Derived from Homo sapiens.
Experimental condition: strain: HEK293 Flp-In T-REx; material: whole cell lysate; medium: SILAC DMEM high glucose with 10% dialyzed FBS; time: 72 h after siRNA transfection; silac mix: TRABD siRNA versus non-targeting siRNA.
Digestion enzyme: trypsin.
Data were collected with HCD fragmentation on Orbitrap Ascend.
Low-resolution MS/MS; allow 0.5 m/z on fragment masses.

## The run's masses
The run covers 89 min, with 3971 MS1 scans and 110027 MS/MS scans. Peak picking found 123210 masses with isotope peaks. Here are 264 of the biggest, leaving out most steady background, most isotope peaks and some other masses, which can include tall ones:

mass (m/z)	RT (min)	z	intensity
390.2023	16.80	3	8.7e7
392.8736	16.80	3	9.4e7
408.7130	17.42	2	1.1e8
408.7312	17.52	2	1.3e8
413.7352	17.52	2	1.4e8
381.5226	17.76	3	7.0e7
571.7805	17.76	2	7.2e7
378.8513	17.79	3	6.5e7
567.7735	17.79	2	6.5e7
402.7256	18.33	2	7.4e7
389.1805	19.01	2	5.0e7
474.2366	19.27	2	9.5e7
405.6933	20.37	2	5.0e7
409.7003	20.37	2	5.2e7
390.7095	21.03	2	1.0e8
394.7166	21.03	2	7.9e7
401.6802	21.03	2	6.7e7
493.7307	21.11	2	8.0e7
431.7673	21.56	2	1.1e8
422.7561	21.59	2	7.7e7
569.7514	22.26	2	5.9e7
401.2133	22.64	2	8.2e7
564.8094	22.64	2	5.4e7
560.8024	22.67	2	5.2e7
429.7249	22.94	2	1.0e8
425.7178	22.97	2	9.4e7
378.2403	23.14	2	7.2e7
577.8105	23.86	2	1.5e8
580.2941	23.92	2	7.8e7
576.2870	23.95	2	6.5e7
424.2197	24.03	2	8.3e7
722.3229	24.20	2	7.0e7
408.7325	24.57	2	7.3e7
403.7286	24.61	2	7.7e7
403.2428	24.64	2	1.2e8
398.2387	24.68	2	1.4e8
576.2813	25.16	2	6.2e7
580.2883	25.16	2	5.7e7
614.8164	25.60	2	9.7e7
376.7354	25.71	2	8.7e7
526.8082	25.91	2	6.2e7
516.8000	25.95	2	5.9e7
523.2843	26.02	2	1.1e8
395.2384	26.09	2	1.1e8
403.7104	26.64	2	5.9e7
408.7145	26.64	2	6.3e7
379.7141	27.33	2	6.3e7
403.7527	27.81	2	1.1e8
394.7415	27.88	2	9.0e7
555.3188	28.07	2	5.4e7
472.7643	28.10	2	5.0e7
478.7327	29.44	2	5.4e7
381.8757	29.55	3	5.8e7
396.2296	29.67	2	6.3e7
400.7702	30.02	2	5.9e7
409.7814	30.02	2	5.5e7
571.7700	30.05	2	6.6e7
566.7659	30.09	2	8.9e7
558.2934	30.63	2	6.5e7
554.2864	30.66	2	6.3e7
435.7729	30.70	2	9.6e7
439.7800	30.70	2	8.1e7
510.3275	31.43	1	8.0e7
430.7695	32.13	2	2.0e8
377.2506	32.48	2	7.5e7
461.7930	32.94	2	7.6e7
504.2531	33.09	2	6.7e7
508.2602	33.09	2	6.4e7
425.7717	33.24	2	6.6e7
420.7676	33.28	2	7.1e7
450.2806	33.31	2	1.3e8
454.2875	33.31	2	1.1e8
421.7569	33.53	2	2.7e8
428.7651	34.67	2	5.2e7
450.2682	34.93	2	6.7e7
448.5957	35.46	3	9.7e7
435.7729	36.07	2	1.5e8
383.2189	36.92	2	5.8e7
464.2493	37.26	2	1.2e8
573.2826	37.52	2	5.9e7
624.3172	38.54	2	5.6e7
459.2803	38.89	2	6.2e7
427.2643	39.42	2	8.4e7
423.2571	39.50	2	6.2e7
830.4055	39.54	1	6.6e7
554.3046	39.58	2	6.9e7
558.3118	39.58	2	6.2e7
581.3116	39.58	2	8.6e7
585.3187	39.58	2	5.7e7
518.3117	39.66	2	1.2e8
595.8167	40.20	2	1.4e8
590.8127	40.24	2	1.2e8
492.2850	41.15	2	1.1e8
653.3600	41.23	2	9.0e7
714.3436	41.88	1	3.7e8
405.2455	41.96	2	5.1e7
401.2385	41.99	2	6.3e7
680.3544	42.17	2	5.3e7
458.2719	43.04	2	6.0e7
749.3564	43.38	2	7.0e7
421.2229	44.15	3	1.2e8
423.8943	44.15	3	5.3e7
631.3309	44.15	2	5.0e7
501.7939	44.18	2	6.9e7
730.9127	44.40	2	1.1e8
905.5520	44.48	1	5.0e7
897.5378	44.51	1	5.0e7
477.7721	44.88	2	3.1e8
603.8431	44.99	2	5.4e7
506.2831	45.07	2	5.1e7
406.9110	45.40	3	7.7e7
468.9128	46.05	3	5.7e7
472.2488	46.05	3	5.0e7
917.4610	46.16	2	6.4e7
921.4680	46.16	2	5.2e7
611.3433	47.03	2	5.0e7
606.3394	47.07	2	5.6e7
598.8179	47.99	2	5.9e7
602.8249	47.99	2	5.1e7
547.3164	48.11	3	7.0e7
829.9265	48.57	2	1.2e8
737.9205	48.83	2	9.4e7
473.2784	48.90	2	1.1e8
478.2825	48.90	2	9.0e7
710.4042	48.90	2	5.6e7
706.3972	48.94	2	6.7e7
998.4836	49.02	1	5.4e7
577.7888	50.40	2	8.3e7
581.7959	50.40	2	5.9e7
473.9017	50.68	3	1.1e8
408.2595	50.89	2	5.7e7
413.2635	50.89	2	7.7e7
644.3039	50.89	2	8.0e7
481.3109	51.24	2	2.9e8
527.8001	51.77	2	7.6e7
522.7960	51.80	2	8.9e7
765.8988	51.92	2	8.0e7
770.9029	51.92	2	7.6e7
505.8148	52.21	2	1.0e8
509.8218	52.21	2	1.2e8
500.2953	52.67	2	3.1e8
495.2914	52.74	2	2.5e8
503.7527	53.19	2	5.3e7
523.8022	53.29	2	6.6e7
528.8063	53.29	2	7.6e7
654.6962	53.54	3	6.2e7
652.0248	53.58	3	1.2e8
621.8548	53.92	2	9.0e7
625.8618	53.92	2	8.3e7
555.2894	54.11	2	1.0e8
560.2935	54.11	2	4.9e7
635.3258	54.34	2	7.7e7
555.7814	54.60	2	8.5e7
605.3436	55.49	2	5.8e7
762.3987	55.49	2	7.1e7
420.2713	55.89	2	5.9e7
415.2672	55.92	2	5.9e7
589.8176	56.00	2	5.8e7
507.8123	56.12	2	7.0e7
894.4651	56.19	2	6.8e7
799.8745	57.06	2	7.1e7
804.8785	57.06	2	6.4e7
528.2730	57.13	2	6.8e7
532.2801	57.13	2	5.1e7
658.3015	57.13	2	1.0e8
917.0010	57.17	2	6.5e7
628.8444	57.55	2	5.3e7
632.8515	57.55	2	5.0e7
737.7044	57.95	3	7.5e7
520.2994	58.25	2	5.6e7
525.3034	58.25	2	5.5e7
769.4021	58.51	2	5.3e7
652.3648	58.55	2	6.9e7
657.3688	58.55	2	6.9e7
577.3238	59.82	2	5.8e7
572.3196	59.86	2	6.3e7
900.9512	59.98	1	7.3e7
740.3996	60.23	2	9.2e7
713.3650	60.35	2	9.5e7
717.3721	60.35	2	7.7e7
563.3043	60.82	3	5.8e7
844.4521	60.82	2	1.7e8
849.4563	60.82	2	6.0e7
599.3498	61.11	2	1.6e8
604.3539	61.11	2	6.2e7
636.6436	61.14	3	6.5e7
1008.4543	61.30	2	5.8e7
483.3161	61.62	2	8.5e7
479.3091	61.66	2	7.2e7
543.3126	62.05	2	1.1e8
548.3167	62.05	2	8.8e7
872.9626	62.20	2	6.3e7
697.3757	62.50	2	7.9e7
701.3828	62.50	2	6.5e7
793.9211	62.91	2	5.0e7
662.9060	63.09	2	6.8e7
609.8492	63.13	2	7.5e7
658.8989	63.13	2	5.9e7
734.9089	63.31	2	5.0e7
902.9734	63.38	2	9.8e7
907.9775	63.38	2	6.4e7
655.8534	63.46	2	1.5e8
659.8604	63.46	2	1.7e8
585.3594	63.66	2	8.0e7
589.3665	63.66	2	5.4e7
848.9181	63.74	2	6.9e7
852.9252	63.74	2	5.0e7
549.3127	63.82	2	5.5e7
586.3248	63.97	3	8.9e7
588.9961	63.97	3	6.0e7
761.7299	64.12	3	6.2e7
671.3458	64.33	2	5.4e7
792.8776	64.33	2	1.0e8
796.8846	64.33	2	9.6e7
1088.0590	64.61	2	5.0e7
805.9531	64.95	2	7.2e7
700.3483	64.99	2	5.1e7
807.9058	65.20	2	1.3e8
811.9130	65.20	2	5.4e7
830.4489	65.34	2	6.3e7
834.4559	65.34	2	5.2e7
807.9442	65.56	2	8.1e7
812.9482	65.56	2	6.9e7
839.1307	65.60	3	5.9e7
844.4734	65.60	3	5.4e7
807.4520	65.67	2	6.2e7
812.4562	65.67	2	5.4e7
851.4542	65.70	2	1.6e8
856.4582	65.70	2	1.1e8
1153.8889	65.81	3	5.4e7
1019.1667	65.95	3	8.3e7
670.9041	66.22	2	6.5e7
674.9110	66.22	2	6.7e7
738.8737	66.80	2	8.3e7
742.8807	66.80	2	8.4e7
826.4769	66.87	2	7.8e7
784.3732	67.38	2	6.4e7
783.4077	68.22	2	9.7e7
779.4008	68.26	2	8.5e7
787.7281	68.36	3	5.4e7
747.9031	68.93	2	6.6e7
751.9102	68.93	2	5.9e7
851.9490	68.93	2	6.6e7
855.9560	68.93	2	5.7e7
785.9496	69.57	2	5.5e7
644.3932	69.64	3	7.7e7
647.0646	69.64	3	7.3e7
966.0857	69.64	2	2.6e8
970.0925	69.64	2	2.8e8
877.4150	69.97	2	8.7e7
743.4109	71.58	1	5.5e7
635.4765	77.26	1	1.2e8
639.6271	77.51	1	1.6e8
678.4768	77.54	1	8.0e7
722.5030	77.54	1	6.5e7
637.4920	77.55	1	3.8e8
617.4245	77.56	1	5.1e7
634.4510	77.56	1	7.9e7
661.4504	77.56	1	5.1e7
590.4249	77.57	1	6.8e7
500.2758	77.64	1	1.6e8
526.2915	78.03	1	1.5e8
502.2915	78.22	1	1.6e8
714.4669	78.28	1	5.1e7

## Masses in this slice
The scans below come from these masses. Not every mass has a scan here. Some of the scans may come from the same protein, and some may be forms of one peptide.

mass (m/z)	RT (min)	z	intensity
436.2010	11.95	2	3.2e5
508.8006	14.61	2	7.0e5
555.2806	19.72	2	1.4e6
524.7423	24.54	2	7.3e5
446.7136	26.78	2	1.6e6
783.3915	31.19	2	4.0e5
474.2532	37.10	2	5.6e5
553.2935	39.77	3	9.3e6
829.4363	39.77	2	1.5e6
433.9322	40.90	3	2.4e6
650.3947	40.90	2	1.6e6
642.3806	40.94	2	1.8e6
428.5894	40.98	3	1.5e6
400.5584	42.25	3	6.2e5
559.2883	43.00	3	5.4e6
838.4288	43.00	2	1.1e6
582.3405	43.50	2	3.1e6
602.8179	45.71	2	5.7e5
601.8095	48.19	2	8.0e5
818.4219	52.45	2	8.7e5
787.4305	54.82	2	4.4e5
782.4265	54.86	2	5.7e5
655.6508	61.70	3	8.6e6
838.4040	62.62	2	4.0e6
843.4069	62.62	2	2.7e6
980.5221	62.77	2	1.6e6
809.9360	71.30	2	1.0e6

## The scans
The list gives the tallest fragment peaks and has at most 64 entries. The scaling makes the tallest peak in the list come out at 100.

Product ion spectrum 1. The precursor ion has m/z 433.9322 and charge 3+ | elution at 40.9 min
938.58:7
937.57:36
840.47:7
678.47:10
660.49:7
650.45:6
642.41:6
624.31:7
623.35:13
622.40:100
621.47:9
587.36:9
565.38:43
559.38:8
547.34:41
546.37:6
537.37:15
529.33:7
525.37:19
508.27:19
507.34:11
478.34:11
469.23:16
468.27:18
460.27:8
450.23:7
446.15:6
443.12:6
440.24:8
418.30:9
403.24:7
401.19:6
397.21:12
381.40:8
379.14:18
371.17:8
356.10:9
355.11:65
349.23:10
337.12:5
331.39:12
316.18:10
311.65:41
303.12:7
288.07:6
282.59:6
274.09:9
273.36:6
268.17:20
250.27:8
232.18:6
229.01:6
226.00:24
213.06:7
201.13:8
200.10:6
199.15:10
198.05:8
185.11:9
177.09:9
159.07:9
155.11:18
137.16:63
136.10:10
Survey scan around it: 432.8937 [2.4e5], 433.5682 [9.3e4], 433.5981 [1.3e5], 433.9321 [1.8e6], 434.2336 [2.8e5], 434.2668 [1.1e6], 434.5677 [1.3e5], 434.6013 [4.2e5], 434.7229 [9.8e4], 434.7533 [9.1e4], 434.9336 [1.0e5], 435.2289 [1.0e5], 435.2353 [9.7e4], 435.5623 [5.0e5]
Proposed peptide: K(+8.01)LVESLPQEIK(+8.01)
Match confidence: confident
Matched peaks: [(137.16, "y1-18"), (155.11, "y1"), (199.15, "y3(2+)"), (232.18, "b2-18"), (268.17, "y2"), (311.65, "y5(2+)"), (349.23, "b3"), (397.21, "y3"), (460.27, "b4-18"), (478.34, "b4"), (507.34, "y4-18"), (525.37, "y4"), (547.34, "b5-18"), (565.38, "b5"), (622.40, "y5"), (623.35, "y5+i"), (660.49, "b6-18"), (678.47, "b6")]

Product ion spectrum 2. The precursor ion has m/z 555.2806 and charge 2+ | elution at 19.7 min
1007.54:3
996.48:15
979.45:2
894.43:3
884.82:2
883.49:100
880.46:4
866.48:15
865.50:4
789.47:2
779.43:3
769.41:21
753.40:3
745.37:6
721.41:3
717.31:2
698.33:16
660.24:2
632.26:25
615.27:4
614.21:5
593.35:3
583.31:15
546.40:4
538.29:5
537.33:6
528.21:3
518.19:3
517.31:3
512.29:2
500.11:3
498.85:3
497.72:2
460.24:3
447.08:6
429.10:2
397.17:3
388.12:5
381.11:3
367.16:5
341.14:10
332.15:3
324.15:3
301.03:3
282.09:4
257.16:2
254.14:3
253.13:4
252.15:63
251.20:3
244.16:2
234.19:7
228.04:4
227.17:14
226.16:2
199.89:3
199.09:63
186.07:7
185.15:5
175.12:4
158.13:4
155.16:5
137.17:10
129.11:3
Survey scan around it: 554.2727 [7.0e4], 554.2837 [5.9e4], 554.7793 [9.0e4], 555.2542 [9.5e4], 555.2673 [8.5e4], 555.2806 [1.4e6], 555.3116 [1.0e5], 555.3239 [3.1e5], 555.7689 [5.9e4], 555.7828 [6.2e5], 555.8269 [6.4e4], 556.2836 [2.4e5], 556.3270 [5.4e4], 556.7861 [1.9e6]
Proposed peptide: IINADSEDPK(+8.01)
Match confidence: confident
Matched peaks: [(137.17, "y1-18"), (155.16, "y1"), (199.09, "a2"), (227.17, "b2"), (234.19, "y2-18"), (252.15, "y2"), (324.15, "b3-17"), (341.14, "b3"), (367.16, "y3"), (583.31, "y5"), (698.33, "y6"), (769.41, "y7"), (866.48, "y8-17"), (883.49, "y8"), (979.45, "y9-17"), (996.48, "y9")]

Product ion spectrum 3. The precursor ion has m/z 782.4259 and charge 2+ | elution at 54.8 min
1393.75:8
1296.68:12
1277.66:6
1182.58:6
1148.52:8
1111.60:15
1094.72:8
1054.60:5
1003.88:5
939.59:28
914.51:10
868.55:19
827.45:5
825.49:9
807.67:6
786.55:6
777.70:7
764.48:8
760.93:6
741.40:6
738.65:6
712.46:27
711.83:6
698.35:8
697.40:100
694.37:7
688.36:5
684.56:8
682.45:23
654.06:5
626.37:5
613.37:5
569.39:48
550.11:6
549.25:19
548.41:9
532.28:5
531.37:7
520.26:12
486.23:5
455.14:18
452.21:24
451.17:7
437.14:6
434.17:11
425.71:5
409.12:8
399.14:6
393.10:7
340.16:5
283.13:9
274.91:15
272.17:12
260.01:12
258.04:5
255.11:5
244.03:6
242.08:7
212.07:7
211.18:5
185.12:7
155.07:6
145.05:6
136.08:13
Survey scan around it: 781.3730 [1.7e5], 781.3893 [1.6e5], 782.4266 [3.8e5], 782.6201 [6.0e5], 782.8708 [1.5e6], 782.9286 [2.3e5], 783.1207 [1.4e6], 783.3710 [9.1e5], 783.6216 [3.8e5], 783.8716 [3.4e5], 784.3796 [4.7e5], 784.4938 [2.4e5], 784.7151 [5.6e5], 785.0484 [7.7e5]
Proposed peptide: AVPGGAGDASVLPSLPR
Match confidence: confident
Matched peaks: [(255.11, "y2-17"), (272.17, "y2"), (569.39, "y5"), (682.45, "y6"), (697.40, "y15(2+)"), (764.48, "y7-17"), (868.55, "y8"), (939.59, "y9"), (1054.60, "y10"), (1111.60, "y11"), (1182.58, "y12"), (1296.68, "y14"), (1393.75, "y15")]

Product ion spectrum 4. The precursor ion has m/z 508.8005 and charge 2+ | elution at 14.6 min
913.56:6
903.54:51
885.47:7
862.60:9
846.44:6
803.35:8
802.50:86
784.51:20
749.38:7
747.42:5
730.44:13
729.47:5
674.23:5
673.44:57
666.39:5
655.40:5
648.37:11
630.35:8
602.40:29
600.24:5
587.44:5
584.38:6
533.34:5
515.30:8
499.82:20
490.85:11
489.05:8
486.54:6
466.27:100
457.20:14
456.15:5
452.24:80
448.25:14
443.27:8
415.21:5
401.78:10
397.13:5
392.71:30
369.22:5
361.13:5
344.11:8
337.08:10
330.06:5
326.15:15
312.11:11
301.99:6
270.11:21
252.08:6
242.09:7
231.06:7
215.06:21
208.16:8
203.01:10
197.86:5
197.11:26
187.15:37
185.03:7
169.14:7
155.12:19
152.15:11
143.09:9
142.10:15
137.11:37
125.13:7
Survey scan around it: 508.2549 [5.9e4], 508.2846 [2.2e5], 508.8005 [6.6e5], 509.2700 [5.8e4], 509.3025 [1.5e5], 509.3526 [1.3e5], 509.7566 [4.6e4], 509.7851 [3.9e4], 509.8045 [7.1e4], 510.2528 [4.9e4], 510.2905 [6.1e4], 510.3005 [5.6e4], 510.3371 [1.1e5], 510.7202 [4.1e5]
Proposed peptide: LTEAK(+8.01)PVDK(+8.01)
Match confidence: confident
Matched peaks: [(137.11, "y1-18"), (155.12, "y1"), (187.15, "a2"), (197.11, "b2-18"), (215.06, "b2"), (252.08, "y2-18"), (270.11, "y2"), (326.15, "b3-18"), (344.11, "b3"), (369.22, "y3"), (392.71, "y7-18(2+)"), (397.13, "b4-18"), (401.78, "y7(2+)"), (415.21, "b4"), (443.27, "y8-18(2+)"), (448.25, "y4-18"), (452.24, "y8(2+)"), (466.27, "y4"), (499.82, "parent-18(2+)"), (533.34, "b5-18"), (584.38, "y5-18"), (602.40, "y5"), (630.35, "b6-18"), (648.37, "b6"), (655.40, "y6-18"), (673.44, "y6"), (729.47, "b7-18"), (730.44, "b7-17"), (747.42, "b7"), (784.51, "y7-18"), (802.50, "y7"), (803.35, "y7+i"), (862.60, "b8"), (885.47, "y8-18"), (903.54, "y8")]

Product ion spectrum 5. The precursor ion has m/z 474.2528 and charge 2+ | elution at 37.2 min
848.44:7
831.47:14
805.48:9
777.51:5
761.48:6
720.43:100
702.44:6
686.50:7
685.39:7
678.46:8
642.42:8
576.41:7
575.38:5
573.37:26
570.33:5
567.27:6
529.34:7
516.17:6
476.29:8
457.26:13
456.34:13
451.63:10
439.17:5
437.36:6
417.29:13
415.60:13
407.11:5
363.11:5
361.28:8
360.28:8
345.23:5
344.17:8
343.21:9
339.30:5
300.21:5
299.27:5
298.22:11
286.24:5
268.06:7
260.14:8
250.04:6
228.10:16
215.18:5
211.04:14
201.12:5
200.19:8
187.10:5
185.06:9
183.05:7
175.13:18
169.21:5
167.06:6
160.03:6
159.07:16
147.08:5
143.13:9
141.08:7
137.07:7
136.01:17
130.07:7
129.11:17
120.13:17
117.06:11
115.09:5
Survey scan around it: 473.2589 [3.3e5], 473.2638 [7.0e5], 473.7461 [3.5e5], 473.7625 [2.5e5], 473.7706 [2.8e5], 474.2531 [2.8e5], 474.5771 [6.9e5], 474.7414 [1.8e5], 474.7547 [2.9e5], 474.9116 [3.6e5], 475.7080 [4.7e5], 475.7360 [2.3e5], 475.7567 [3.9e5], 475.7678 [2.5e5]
Proposed peptide: VQFGVMTR(+10.01)
Match confidence: confident
Matched peaks: [(120.13, "F immonium"), (185.06, "y1"), (200.19, "a2"), (211.04, "b2-17"), (228.10, "b2"), (286.24, "y2"), (417.29, "y3"), (573.37, "y5"), (702.44, "y6-18"), (720.43, "y6"), (831.47, "y7-17"), (848.44, "y7")]

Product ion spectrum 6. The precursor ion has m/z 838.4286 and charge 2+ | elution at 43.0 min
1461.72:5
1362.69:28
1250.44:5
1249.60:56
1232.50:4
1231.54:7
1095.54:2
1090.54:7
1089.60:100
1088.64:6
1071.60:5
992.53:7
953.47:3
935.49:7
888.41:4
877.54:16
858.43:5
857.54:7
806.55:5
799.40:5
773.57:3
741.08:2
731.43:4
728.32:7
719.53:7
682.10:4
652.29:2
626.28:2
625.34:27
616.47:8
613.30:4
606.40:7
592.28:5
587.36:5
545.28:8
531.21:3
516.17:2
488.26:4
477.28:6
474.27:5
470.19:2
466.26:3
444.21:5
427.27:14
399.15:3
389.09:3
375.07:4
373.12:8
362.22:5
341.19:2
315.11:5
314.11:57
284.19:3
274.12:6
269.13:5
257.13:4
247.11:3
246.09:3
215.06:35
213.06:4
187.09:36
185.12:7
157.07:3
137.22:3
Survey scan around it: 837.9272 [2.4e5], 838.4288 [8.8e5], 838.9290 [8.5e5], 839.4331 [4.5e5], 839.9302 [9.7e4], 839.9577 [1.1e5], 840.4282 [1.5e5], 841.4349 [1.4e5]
Proposed peptide: DVVIC(+57.02)PDASLEDAK(+8.01)K(+8.01)
Match confidence: confident
Matched peaks: [(137.22, "y1-18"), (187.09, "a2"), (215.06, "b2"), (274.12, "y2-17"), (314.11, "b3"), (362.22, "y3"), (427.27, "b4"), (477.28, "y4"), (545.28, "y10(2+)"), (587.36, "b5"), (606.40, "y5"), (625.34, "y11(2+)"), (719.53, "y6"), (731.43, "y13(2+)"), (799.40, "b7"), (806.55, "y7"), (877.54, "y8"), (992.53, "y9"), (1071.60, "y10-18"), (1089.60, "y10"), (1090.54, "y10+i"), (1231.54, "y11-18"), (1249.60, "y11"), (1250.44, "y11+i"), (1362.69, "y12"), (1461.72, "y13")]

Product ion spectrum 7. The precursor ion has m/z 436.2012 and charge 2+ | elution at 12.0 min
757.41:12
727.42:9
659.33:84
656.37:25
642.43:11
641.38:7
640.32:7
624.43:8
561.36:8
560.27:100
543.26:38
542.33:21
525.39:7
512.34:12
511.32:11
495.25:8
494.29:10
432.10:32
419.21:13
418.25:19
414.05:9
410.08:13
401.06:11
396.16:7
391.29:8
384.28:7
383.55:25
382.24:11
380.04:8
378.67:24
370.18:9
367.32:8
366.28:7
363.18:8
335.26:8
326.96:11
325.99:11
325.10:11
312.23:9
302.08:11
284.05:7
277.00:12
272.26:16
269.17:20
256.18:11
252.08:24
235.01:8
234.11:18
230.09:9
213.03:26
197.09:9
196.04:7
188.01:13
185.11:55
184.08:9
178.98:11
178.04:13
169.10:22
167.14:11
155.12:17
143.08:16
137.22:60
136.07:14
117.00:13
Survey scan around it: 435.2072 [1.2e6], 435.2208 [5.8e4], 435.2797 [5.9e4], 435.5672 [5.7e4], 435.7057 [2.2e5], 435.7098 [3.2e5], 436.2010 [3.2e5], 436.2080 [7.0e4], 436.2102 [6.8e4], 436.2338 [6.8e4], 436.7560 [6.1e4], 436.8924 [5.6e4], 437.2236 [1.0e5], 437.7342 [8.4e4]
Proposed peptide: DPVQC(+57.02)SR(+10.01)
Match confidence: confident
Matched peaks: [(167.14, "y1-18"), (185.11, "y1 or a2"), (196.04, "b2-17"), (213.03, "b2"), (284.05, "a3"), (312.23, "b3"), (378.67, "y6(2+)"), (432.10, "y3"), (543.26, "y4-17"), (560.27, "y4"), (561.36, "y4+i"), (641.38, "y5-18"), (659.33, "y5")]

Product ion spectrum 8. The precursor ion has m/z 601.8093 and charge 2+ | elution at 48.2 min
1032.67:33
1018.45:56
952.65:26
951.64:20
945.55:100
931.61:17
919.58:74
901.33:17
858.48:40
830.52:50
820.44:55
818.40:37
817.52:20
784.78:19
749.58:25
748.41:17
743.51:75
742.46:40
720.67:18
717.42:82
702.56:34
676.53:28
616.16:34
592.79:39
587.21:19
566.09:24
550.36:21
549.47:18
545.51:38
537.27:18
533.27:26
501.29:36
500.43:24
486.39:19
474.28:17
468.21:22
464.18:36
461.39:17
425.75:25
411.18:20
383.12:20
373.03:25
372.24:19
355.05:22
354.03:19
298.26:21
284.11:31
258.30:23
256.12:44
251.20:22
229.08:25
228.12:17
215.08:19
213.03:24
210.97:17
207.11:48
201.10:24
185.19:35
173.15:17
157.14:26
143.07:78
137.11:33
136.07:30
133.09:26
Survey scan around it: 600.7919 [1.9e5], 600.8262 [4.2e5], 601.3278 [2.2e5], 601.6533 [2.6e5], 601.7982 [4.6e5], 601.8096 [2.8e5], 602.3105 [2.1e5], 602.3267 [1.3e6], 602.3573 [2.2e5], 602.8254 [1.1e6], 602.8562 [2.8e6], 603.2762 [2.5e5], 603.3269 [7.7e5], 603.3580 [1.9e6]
Proposed peptide: SGIDITDFQAK(+8.01)
Match confidence: confident
Matched peaks: [(137.11, "y1-18"), (258.30, "b3"), (468.21, "b5-18"), (486.39, "b5"), (501.29, "y4"), (587.21, "b6"), (592.79, "parent-18(2+)"), (717.42, "y6"), (830.52, "y7"), (945.55, "y8")]

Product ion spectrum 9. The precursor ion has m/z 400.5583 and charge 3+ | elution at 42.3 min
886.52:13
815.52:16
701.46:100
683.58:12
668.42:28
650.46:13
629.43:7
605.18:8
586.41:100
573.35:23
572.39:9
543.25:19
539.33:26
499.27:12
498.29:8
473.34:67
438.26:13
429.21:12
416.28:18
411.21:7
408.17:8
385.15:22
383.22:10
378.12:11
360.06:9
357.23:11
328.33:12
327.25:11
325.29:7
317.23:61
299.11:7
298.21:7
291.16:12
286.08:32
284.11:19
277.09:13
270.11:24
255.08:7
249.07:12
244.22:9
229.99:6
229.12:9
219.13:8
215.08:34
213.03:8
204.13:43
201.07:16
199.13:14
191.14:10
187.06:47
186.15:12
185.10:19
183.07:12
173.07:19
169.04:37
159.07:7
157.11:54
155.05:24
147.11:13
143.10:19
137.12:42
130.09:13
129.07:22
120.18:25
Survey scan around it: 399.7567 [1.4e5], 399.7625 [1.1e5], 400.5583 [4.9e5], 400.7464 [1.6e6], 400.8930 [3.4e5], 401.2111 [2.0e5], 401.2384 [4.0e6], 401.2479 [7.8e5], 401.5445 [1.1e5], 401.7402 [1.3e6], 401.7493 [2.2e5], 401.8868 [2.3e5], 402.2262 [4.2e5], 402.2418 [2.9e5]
Proposed peptide: ALEAFETFK(+8.01)K(+8.01)
Match confidence: confident
Matched peaks: [(120.18, "F immonium"), (137.12, "y1-18"), (155.05, "y1"), (157.11, "a2"), (185.10, "b2"), (270.11, "y4(2+)"), (286.08, "a3"), (291.16, "y2"), (357.23, "a4"), (385.15, "b4"), (408.17, "y6(2+)"), (438.26, "y3"), (539.33, "y4"), (668.42, "y5"), (815.52, "y6"), (886.52, "y7")]

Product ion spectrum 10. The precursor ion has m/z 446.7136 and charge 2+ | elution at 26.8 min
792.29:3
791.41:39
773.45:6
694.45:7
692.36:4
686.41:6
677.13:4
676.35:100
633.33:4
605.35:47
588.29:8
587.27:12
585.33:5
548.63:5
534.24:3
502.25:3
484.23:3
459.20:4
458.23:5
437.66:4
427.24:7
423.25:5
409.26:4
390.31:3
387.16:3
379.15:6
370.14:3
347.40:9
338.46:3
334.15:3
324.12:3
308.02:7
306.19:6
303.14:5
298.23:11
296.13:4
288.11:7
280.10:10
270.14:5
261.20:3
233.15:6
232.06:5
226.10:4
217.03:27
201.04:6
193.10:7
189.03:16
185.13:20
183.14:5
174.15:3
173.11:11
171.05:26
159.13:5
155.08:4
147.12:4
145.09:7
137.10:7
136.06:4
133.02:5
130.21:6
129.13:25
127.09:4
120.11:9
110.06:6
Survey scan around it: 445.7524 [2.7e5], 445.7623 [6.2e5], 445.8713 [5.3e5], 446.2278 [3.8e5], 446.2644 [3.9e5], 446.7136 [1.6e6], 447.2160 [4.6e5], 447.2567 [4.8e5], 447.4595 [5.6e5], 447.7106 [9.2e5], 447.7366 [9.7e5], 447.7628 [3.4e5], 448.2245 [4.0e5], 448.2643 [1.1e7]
Proposed peptide: TDAC(+57.02)FIR(+10.01)
Match confidence: confident
Matched peaks: [(120.11, "F immonium"), (185.13, "y1"), (189.03, "a2"), (217.03, "b2"), (270.14, "b3-18"), (288.11, "b3"), (298.23, "y2"), (427.24, "y3-18"), (587.27, "y4-18"), (605.35, "y4"), (676.35, "y5"), (773.45, "y6-18"), (791.41, "y6"), (792.29, "y6+i")]

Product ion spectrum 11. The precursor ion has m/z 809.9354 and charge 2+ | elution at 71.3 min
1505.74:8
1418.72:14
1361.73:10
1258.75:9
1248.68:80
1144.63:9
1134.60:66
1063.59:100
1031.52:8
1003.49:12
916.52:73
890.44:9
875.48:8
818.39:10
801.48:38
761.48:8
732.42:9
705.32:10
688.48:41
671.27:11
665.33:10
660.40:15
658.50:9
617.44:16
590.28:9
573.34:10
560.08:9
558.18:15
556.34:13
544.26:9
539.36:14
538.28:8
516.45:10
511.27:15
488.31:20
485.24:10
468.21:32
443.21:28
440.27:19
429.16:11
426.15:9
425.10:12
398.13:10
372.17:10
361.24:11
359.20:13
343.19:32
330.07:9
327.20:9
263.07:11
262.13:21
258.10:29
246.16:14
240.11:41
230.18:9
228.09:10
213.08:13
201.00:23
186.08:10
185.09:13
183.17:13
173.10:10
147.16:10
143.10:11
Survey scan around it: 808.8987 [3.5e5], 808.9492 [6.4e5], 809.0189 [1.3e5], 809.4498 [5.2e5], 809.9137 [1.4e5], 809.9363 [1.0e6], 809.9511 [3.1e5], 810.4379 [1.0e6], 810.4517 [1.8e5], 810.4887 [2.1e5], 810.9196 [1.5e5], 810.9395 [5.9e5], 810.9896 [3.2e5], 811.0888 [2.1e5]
Proposed peptide: LSGLNAFDIAEELVK
Match confidence: confident
Matched peaks: [(147.16, "y1"), (173.10, "a2"), (183.17, "b2-18"), (201.00, "b2"), (228.09, "y2-18"), (230.18, "a3"), (240.11, "b3-18"), (246.16, "y2"), (258.10, "b3"), (343.19, "a4"), (359.20, "y3"), (468.21, "b5-17"), (485.24, "b5"), (488.31, "y4"), (538.28, "b6-18"), (539.36, "b6-17"), (556.34, "b6"), (617.44, "y5"), (671.27, "y6-17"), (688.48, "y6"), (801.48, "y7"), (818.39, "b8"), (916.52, "y8"), (1063.59, "y9"), (1134.60, "y10"), (1248.68, "y11"), (1361.73, "y12"), (1418.72, "y13"), (1505.74, "y14")]

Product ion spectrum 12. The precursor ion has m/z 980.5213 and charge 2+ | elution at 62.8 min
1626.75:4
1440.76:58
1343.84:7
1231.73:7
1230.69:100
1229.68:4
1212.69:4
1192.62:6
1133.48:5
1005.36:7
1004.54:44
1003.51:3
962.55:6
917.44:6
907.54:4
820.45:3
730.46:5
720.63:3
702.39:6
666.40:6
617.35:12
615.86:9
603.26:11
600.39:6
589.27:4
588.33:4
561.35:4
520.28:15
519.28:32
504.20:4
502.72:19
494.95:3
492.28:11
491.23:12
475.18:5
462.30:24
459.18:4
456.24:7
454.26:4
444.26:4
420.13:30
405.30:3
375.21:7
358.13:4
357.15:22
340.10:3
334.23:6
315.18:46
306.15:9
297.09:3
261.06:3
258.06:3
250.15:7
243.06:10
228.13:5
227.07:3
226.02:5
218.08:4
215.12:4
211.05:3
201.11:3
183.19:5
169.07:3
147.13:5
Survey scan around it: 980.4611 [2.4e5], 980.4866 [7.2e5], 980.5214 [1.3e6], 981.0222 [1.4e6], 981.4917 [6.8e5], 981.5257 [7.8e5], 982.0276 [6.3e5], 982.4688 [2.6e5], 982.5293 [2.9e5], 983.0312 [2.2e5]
Proposed peptide: LENYPIPEPGPNEVLLR(+10.01)
Match confidence: confident
Matched peaks: [(215.12, "a2"), (243.06, "b2"), (340.10, "b3-17"), (357.15, "b3"), (358.13, "b3+i"), (454.26, "y8(2+)"), (502.72, "y9(2+)"), (520.28, "b4"), (600.39, "b5-17"), (615.86, "y11(2+)"), (617.35, "b5"), (702.39, "a6"), (730.46, "b6"), (907.54, "y8"), (1004.54, "y9"), (1005.36, "y9+i"), (1133.48, "y10"), (1212.69, "y11-18"), (1230.69, "y11"), (1231.73, "y11+i"), (1343.84, "y12"), (1440.76, "y13")]

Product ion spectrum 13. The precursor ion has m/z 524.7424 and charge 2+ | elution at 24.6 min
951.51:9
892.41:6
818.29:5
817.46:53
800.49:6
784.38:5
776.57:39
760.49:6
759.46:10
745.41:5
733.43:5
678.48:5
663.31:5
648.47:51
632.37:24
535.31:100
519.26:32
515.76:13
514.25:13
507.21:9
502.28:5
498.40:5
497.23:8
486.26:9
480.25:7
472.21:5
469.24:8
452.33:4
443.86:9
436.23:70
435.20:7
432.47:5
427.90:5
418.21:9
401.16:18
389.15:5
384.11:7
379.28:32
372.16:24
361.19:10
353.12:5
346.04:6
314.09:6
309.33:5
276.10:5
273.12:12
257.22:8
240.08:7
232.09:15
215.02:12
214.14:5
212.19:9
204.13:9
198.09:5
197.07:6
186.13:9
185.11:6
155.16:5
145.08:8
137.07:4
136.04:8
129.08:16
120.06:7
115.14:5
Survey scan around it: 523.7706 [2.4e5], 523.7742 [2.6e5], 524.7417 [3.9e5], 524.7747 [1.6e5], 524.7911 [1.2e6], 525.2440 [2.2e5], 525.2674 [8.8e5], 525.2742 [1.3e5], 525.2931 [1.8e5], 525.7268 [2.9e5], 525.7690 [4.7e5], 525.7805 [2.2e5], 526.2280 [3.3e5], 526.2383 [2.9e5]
Proposed peptide: AC(+57.02)GQIFC(+57.02)GK(+8.01)
Match confidence: confident
Matched peaks: [(120.06, "F immonium"), (155.16, "y1"), (204.13, "a2"), (212.19, "y2"), (214.14, "b2-18"), (232.09, "b2"), (372.16, "y3"), (389.15, "a4"), (515.76, "parent-18(2+)"), (519.26, "y4"), (632.37, "y5"), (800.49, "y7-17"), (817.46, "y7"), (818.29, "y7+i")]

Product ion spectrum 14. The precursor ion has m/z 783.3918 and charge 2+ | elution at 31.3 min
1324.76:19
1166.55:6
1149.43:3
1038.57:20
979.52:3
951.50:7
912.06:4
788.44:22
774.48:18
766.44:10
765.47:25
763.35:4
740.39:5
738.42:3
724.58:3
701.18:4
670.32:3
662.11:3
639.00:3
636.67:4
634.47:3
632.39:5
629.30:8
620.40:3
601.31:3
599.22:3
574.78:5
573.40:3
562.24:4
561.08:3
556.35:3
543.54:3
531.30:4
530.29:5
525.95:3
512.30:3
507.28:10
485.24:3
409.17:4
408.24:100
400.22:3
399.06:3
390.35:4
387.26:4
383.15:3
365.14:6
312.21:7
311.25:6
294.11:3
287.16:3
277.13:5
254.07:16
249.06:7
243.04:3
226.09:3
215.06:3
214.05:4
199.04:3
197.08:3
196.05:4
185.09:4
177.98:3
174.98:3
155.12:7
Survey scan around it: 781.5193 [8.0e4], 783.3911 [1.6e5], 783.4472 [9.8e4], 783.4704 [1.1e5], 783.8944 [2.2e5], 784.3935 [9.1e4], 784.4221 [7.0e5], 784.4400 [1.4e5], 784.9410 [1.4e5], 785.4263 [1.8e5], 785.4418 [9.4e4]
Proposed peptide: QLSAQSYGVTSSTAR(+10.01)
Match confidence: confident
Matched peaks: [(185.09, "y1"), (311.25, "b3-18"), (312.21, "b3-17"), (383.15, "b4-17"), (400.22, "b4"), (531.30, "y5"), (632.39, "y6"), (774.48, "parent-18(2+)"), (788.44, "y8"), (951.50, "y9"), (1038.57, "y10"), (1166.55, "y11"), (1324.76, "y13")]

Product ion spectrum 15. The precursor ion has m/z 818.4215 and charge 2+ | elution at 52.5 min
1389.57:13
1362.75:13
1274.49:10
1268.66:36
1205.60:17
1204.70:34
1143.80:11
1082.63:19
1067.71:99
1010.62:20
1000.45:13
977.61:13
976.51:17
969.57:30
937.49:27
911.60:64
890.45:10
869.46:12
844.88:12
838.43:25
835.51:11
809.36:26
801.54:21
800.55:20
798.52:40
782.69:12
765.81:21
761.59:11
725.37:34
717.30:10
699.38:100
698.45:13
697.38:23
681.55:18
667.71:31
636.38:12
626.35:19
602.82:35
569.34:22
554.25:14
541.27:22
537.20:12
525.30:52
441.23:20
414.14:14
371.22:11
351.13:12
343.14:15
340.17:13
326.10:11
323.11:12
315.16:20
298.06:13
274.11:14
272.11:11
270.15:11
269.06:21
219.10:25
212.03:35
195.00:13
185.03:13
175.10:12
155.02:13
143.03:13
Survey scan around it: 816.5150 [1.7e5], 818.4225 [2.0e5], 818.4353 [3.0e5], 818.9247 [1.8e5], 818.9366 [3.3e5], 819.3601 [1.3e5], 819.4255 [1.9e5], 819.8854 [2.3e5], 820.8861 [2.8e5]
Proposed peptide: NPGVWLNTTQPLC(+57.02)K(+8.01)
Match confidence: confident
Matched peaks: [(155.02, "y1"), (195.00, "b2-17"), (212.03, "b2"), (269.06, "b3"), (298.06, "y2-17"), (315.16, "y2"), (340.17, "a4"), (351.13, "b4-17"), (525.30, "y4"), (537.20, "b5-17"), (554.25, "b5"), (636.38, "y5-17"), (761.59, "y13(2+)"), (809.36, "parent-18(2+)"), (838.43, "y7-17"), (969.57, "y8"), (1082.63, "y9"), (1268.66, "y10")]

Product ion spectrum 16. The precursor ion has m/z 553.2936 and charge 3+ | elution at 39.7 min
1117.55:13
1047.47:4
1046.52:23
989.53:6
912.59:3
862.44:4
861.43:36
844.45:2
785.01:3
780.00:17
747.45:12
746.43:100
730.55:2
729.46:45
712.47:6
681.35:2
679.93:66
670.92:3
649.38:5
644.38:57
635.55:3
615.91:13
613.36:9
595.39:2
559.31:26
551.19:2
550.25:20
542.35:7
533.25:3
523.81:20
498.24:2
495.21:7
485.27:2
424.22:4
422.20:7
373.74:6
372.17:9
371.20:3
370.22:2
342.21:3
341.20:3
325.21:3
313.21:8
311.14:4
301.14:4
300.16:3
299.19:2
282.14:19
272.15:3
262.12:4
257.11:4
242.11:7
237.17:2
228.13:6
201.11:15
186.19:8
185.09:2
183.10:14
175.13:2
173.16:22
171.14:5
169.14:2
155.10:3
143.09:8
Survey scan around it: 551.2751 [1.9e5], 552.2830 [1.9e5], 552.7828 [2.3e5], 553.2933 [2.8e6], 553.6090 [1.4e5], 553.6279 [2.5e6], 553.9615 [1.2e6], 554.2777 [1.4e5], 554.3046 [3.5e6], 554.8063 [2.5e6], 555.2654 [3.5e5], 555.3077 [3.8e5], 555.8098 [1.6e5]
Proposed peptide: VTVAGLAGKDPVQC(+57.02)SR
Match confidence: confident
Matched peaks: [(173.16, "a2"), (175.13, "y1"), (183.10, "b2-18"), (186.19, "b4(2+)"), (201.11, "b2"), (262.12, "y2"), (272.15, "a3"), (282.14, "b3-18"), (300.16, "b3"), (371.20, "b4"), (373.74, "y6(2+)"), (422.20, "y3"), (495.21, "y8(2+)"), (523.81, "y9(2+)"), (533.25, "y4-17"), (550.25, "y4"), (551.19, "y4+i"), (559.31, "y10(2+)"), (615.91, "y11(2+)"), (644.38, "y12(2+)"), (649.38, "y5"), (679.93, "y13(2+)"), (729.46, "y14(2+)"), (746.43, "y6"), (747.45, "y6+i"), (780.00, "y15(2+)"), (861.43, "y7"), (862.44, "y7+i"), (912.59, "b10"), (989.53, "y8"), (1046.52, "y9"), (1047.47, "y9+i"), (1117.55, "y10")]

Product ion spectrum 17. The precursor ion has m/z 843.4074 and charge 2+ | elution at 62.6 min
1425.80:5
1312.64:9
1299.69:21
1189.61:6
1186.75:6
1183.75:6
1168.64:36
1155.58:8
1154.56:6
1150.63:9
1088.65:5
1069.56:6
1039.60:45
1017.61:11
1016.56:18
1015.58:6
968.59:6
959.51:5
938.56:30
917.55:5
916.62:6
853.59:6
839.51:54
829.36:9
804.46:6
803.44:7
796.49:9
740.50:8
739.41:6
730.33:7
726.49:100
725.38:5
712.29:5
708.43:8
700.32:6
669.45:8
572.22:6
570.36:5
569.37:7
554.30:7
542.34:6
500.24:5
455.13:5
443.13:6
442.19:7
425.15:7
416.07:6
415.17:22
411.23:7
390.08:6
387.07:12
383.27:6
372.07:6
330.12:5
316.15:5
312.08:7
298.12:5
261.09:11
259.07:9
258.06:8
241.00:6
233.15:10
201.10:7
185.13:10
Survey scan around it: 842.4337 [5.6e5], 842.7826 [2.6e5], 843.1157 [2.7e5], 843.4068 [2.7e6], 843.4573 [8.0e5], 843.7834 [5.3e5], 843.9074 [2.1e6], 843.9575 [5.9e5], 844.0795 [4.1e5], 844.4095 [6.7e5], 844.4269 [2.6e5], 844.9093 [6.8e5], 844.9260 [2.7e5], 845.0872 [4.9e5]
Proposed peptide: GAEEMETVIPVDVMR(+10.01)
Match confidence: confident
Matched peaks: [(185.13, "y1"), (258.06, "b3"), (298.12, "y2-18"), (316.15, "y2"), (387.07, "b4"), (415.17, "y3"), (416.07, "y3+i"), (500.24, "b5-18"), (708.43, "y6-18"), (726.49, "y6"), (730.33, "b7-18"), (829.36, "b8-18"), (839.51, "y7"), (938.56, "y8"), (1039.60, "y9"), (1150.63, "y10-18"), (1168.64, "y10"), (1299.69, "y11")]

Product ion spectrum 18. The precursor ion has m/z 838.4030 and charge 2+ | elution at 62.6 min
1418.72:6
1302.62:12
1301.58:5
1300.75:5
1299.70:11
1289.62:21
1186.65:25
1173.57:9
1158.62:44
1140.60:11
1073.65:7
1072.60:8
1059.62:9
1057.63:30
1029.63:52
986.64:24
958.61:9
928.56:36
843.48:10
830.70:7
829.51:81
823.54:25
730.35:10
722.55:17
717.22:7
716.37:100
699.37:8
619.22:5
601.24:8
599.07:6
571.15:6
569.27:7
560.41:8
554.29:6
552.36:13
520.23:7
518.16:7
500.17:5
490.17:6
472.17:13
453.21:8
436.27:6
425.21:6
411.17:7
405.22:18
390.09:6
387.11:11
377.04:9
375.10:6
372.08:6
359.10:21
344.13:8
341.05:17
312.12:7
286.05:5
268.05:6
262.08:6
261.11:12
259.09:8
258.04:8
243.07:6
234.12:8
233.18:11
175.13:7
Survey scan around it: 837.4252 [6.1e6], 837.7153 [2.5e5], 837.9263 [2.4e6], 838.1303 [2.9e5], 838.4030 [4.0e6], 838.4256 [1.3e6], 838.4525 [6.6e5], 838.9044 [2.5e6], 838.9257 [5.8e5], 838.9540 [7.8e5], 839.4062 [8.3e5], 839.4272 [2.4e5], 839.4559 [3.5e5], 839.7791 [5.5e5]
Against scan 17, the neutral mass is about 10.01 Da lighter. Recurring here: scan 17's b3 and b4. Moved by the same mass: scan 17's y1 to 175.13, y3 to 405.22, y6 to 716.37, y8 to 928.56, y9 to 1029.63.
Proposed peptide: GAEEMETVIPVDVMR
Match confidence: confident
Matched peaks: [(175.13, "y1"), (258.04, "b3"), (359.10, "a4"), (387.11, "b4"), (405.22, "y3"), (490.17, "a5"), (500.17, "b5-18"), (518.16, "b5"), (520.23, "y4"), (601.24, "y5-18"), (699.37, "y6-17"), (716.37, "y6"), (717.22, "y6+i"), (730.35, "b7-18"), (928.56, "y8"), (1029.63, "y9"), (1057.63, "b10"), (1140.60, "y10-18"), (1158.62, "y10"), (1289.62, "y11"), (1418.72, "y12")]

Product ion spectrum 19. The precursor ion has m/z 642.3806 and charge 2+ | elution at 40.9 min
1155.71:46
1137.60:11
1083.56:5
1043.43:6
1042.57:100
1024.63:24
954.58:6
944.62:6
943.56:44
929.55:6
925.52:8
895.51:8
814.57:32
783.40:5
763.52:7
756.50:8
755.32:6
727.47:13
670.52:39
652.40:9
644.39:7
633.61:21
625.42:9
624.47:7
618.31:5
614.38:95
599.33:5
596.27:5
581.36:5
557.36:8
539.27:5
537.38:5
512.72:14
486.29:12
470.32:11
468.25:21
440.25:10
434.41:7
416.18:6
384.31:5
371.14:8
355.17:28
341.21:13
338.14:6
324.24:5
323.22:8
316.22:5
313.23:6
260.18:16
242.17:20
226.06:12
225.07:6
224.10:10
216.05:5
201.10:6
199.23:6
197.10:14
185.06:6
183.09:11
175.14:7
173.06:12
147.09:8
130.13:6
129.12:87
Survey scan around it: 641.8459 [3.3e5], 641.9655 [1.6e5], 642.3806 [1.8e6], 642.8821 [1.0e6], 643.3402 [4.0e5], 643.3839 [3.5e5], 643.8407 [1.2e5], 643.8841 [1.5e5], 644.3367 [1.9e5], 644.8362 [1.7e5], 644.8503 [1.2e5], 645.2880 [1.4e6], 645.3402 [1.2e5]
Proposed peptide: KLVESLPQEIK
Match confidence: confident
Matched peaks: [(129.12, "y1-18"), (147.09, "y1"), (224.10, "b2-18"), (242.17, "b2"), (260.18, "y2"), (313.23, "a3"), (323.22, "b3-18"), (341.21, "b3"), (470.32, "b4"), (512.72, "b9(2+) or y9-18(2+)"), (539.27, "b5-18"), (557.36, "b5"), (596.27, "y5-18"), (614.38, "y5"), (633.61, "parent-18(2+)"), (652.40, "b6-18"), (670.52, "b6"), (727.47, "y6"), (814.57, "y7"), (895.51, "b8"), (925.52, "y8-18"), (943.56, "y8"), (944.62, "y8+i"), (1024.63, "b9"), (1042.57, "y9"), (1043.43, "y9+i"), (1137.60, "b10"), (1155.71, "y10")]

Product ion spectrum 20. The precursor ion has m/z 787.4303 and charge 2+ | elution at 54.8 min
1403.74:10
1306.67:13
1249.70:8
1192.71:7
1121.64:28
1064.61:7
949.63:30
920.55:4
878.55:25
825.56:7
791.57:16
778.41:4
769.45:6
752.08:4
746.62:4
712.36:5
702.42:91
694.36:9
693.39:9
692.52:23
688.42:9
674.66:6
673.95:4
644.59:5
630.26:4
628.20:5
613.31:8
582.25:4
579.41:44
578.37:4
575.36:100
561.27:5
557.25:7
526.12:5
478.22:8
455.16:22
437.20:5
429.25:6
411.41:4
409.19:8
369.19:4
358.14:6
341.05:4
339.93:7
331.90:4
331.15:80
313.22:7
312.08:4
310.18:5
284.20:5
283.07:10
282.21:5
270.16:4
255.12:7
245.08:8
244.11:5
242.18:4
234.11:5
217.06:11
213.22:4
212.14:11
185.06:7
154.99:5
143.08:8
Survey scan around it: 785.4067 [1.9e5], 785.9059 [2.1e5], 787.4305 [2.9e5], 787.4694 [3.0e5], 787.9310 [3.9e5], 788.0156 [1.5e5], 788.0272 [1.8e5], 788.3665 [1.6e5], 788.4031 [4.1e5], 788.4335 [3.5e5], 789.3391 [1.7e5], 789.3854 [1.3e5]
Against scan 3, this peptide measures about 10.01 Da heavier. Moved by the same mass: that scan's y2 to 282.21, y5 to 579.41, y6 to 692.52, y8 to 878.55, y9 to 949.63.
Proposed peptide: AVPGGAGDASVLPSLPR(+10.01)
Match confidence: confident
Matched peaks: [(143.08, "a2"), (185.06, "y1"), (282.21, "y2"), (579.41, "y5"), (692.52, "y6"), (693.39, "y6+i"), (702.42, "y15(2+)"), (752.08, "y16(2+)"), (778.41, "parent-18(2+)"), (791.57, "y7"), (878.55, "y8"), (949.63, "y9"), (1121.64, "y11"), (1192.71, "y12"), (1249.70, "y13"), (1306.67, "y14"), (1403.74, "y15")]

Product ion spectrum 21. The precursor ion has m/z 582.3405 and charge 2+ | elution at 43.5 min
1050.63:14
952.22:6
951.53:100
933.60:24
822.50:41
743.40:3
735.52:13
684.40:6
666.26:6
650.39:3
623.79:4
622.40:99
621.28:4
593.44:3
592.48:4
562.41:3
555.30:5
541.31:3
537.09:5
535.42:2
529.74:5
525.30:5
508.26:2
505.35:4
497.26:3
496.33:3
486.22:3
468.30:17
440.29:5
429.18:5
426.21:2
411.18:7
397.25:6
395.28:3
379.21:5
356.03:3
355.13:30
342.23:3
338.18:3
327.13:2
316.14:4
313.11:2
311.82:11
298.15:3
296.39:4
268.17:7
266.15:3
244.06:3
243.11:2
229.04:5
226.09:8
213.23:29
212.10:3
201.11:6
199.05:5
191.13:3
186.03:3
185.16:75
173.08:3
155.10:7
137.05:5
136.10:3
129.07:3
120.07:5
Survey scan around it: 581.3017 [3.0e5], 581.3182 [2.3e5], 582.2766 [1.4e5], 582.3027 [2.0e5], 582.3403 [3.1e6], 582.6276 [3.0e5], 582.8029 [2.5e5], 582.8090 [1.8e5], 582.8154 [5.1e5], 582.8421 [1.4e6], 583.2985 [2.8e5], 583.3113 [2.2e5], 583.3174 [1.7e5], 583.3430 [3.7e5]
Against scan 1, this peptide measures about 136.11 Da lighter. Shared peaks include that scan's y1, y2, y3, y4, y5 and y5(2+). Shifted by that mass: that scan's b3 to 213.23 (b2 here), b4 to 342.23 (b3 here), b5 to 429.18 (b4 here).
Proposed peptide: LVESLPQEIK(+8.01)
Match confidence: confident
Matched peaks: [(155.10, "y1"), (185.16, "a2"), (213.23, "b2"), (268.17, "y2"), (311.82, "y5(2+)"), (342.23, "b3"), (379.21, "y3-18"), (397.25, "y3"), (411.18, "b4-18"), (429.18, "b4"), (508.26, "y4-17"), (525.30, "y4"), (622.40, "y5"), (735.52, "y6"), (822.50, "y7"), (933.60, "y8-18"), (951.53, "y8"), (1050.63, "y9")]

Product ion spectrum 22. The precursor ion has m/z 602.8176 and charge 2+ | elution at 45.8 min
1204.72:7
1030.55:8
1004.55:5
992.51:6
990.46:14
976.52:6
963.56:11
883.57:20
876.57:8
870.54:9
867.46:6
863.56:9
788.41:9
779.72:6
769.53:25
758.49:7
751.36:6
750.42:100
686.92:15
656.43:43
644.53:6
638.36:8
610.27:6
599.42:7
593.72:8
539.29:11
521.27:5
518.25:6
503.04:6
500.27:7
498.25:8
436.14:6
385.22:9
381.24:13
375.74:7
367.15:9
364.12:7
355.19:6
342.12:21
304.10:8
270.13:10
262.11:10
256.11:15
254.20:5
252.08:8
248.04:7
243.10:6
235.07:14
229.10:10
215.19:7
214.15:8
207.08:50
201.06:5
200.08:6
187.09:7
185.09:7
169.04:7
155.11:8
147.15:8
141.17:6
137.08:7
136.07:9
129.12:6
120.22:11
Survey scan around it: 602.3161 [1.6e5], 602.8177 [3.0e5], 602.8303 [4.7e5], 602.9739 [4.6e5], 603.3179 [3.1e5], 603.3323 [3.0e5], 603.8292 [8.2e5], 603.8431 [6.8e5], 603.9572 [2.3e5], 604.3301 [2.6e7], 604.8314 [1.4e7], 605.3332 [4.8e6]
Proposed peptide: SSFNLGTIETK(+8.01)
Match confidence: confident
Matched peaks: [(120.22, "F immonium"), (147.15, "a2"), (155.11, "y1"), (256.11, "y2"), (304.10, "b3-18"), (367.15, "y3-18"), (385.22, "y3"), (436.14, "b4"), (498.25, "y4"), (521.27, "a5"), (599.42, "y5"), (638.36, "y6-18"), (656.43, "y6"), (769.53, "y7"), (883.57, "y8"), (1030.55, "y9")]

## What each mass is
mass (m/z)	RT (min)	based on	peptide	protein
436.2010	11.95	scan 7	DPVQC(+57.02)SR(+10.01)	PARK7
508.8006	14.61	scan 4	LTEAK(+8.01)PVDK(+8.01)	MRPL12
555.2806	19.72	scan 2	IINADSEDPK(+8.01)	PSMC2
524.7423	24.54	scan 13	AC(+57.02)GQIFC(+57.02)GK(+8.01)	HGS
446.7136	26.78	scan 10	TDAC(+57.02)FIR(+10.01)	PSMC2
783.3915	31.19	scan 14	QLSAQSYGVTSSTAR(+10.01)	NUP153
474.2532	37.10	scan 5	VQFGVMTR(+10.01)	HGS
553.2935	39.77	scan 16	VTVAGLAGKDPVQC(+57.02)SR	PARK7
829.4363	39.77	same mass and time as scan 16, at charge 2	VTVAGLAGKDPVQC(+57.02)SR	PARK7
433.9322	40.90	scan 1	K(+8.01)LVESLPQEIK(+8.01)	MRPL12
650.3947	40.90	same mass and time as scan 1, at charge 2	K(+8.01)LVESLPQEIK(+8.01)	MRPL12
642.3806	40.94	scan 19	KLVESLPQEIK	MRPL12
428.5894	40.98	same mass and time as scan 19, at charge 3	KLVESLPQEIK	MRPL12
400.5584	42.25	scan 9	ALEAFETFK(+8.01)K(+8.01)	SORD
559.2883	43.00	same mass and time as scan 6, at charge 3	DVVIC(+57.02)PDASLEDAK(+8.01)K(+8.01)	PARK7
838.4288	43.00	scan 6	DVVIC(+57.02)PDASLEDAK(+8.01)K(+8.01)	PARK7
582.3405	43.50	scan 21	LVESLPQEIK(+8.01)	MRPL12
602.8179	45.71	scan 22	SSFNLGTIETK(+8.01)	NUP153
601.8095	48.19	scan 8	SGIDITDFQAK(+8.01)	NUP153
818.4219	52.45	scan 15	NPGVWLNTTQPLC(+57.02)K(+8.01)	MBD3
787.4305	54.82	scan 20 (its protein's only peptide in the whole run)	AVPGGAGDASVLPSLPR(+10.01)	RMDN3 (rests on one peptide)
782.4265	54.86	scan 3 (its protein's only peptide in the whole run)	AVPGGAGDASVLPSLPR	RMDN3 (rests on one peptide)
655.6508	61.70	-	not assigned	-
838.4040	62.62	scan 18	GAEEMETVIPVDVMR	PARK7
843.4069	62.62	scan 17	GAEEMETVIPVDVMR(+10.01)	PARK7
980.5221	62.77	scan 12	LENYPIPEPGPNEVLLR(+10.01)	SORD
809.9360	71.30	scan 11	LSGLNAFDIAEELVK	MBD3

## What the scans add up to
- Scans 1, 4, 19 and 21: 3 peptides of Large ribosomal subunit protein bL12m (MRPL12, P52815). These scans cover residues 134-142 and 163-173 of its 198 residues.
- Scans 2 and 10: 2 peptides of 26S proteasome regulatory subunit 7 (PSMC2, P35998). These scans cover residues 101-110 and 233-239 of its 433 residues.
- Scans 5 and 13: 2 peptides of Hepatocyte growth factor-regulated tyrosine kinase substrate (HGS, O14964). These scans cover residues 171-178 and 184-192 of its 777 residues.
- Scans 6, 7, 16, 17 and 18: 4 peptides of Parkinson disease protein 7 (PARK7, Q99497). These scans cover residues 13-27 and 33-63 of its 189 residues.
- Scans 8, 14 and 22: 3 peptides of Nuclear pore complex protein Nup153 (NUP153, P49790). These scans cover residues 295-309, 343-353 and 1046-1056 of its 1475 residues.
- Scans 9 and 12: 2 peptides of Sorbitol dehydrogenase (SORD, Q00796). These scans cover residues 22-38 and 331-340 of its 357 residues.
- Scans 11 and 15: 2 peptides of Methyl-CpG-binding domain protein 3 (MBD3, O95983). These scans cover residues 143-157 and 203-216 of its 291 residues.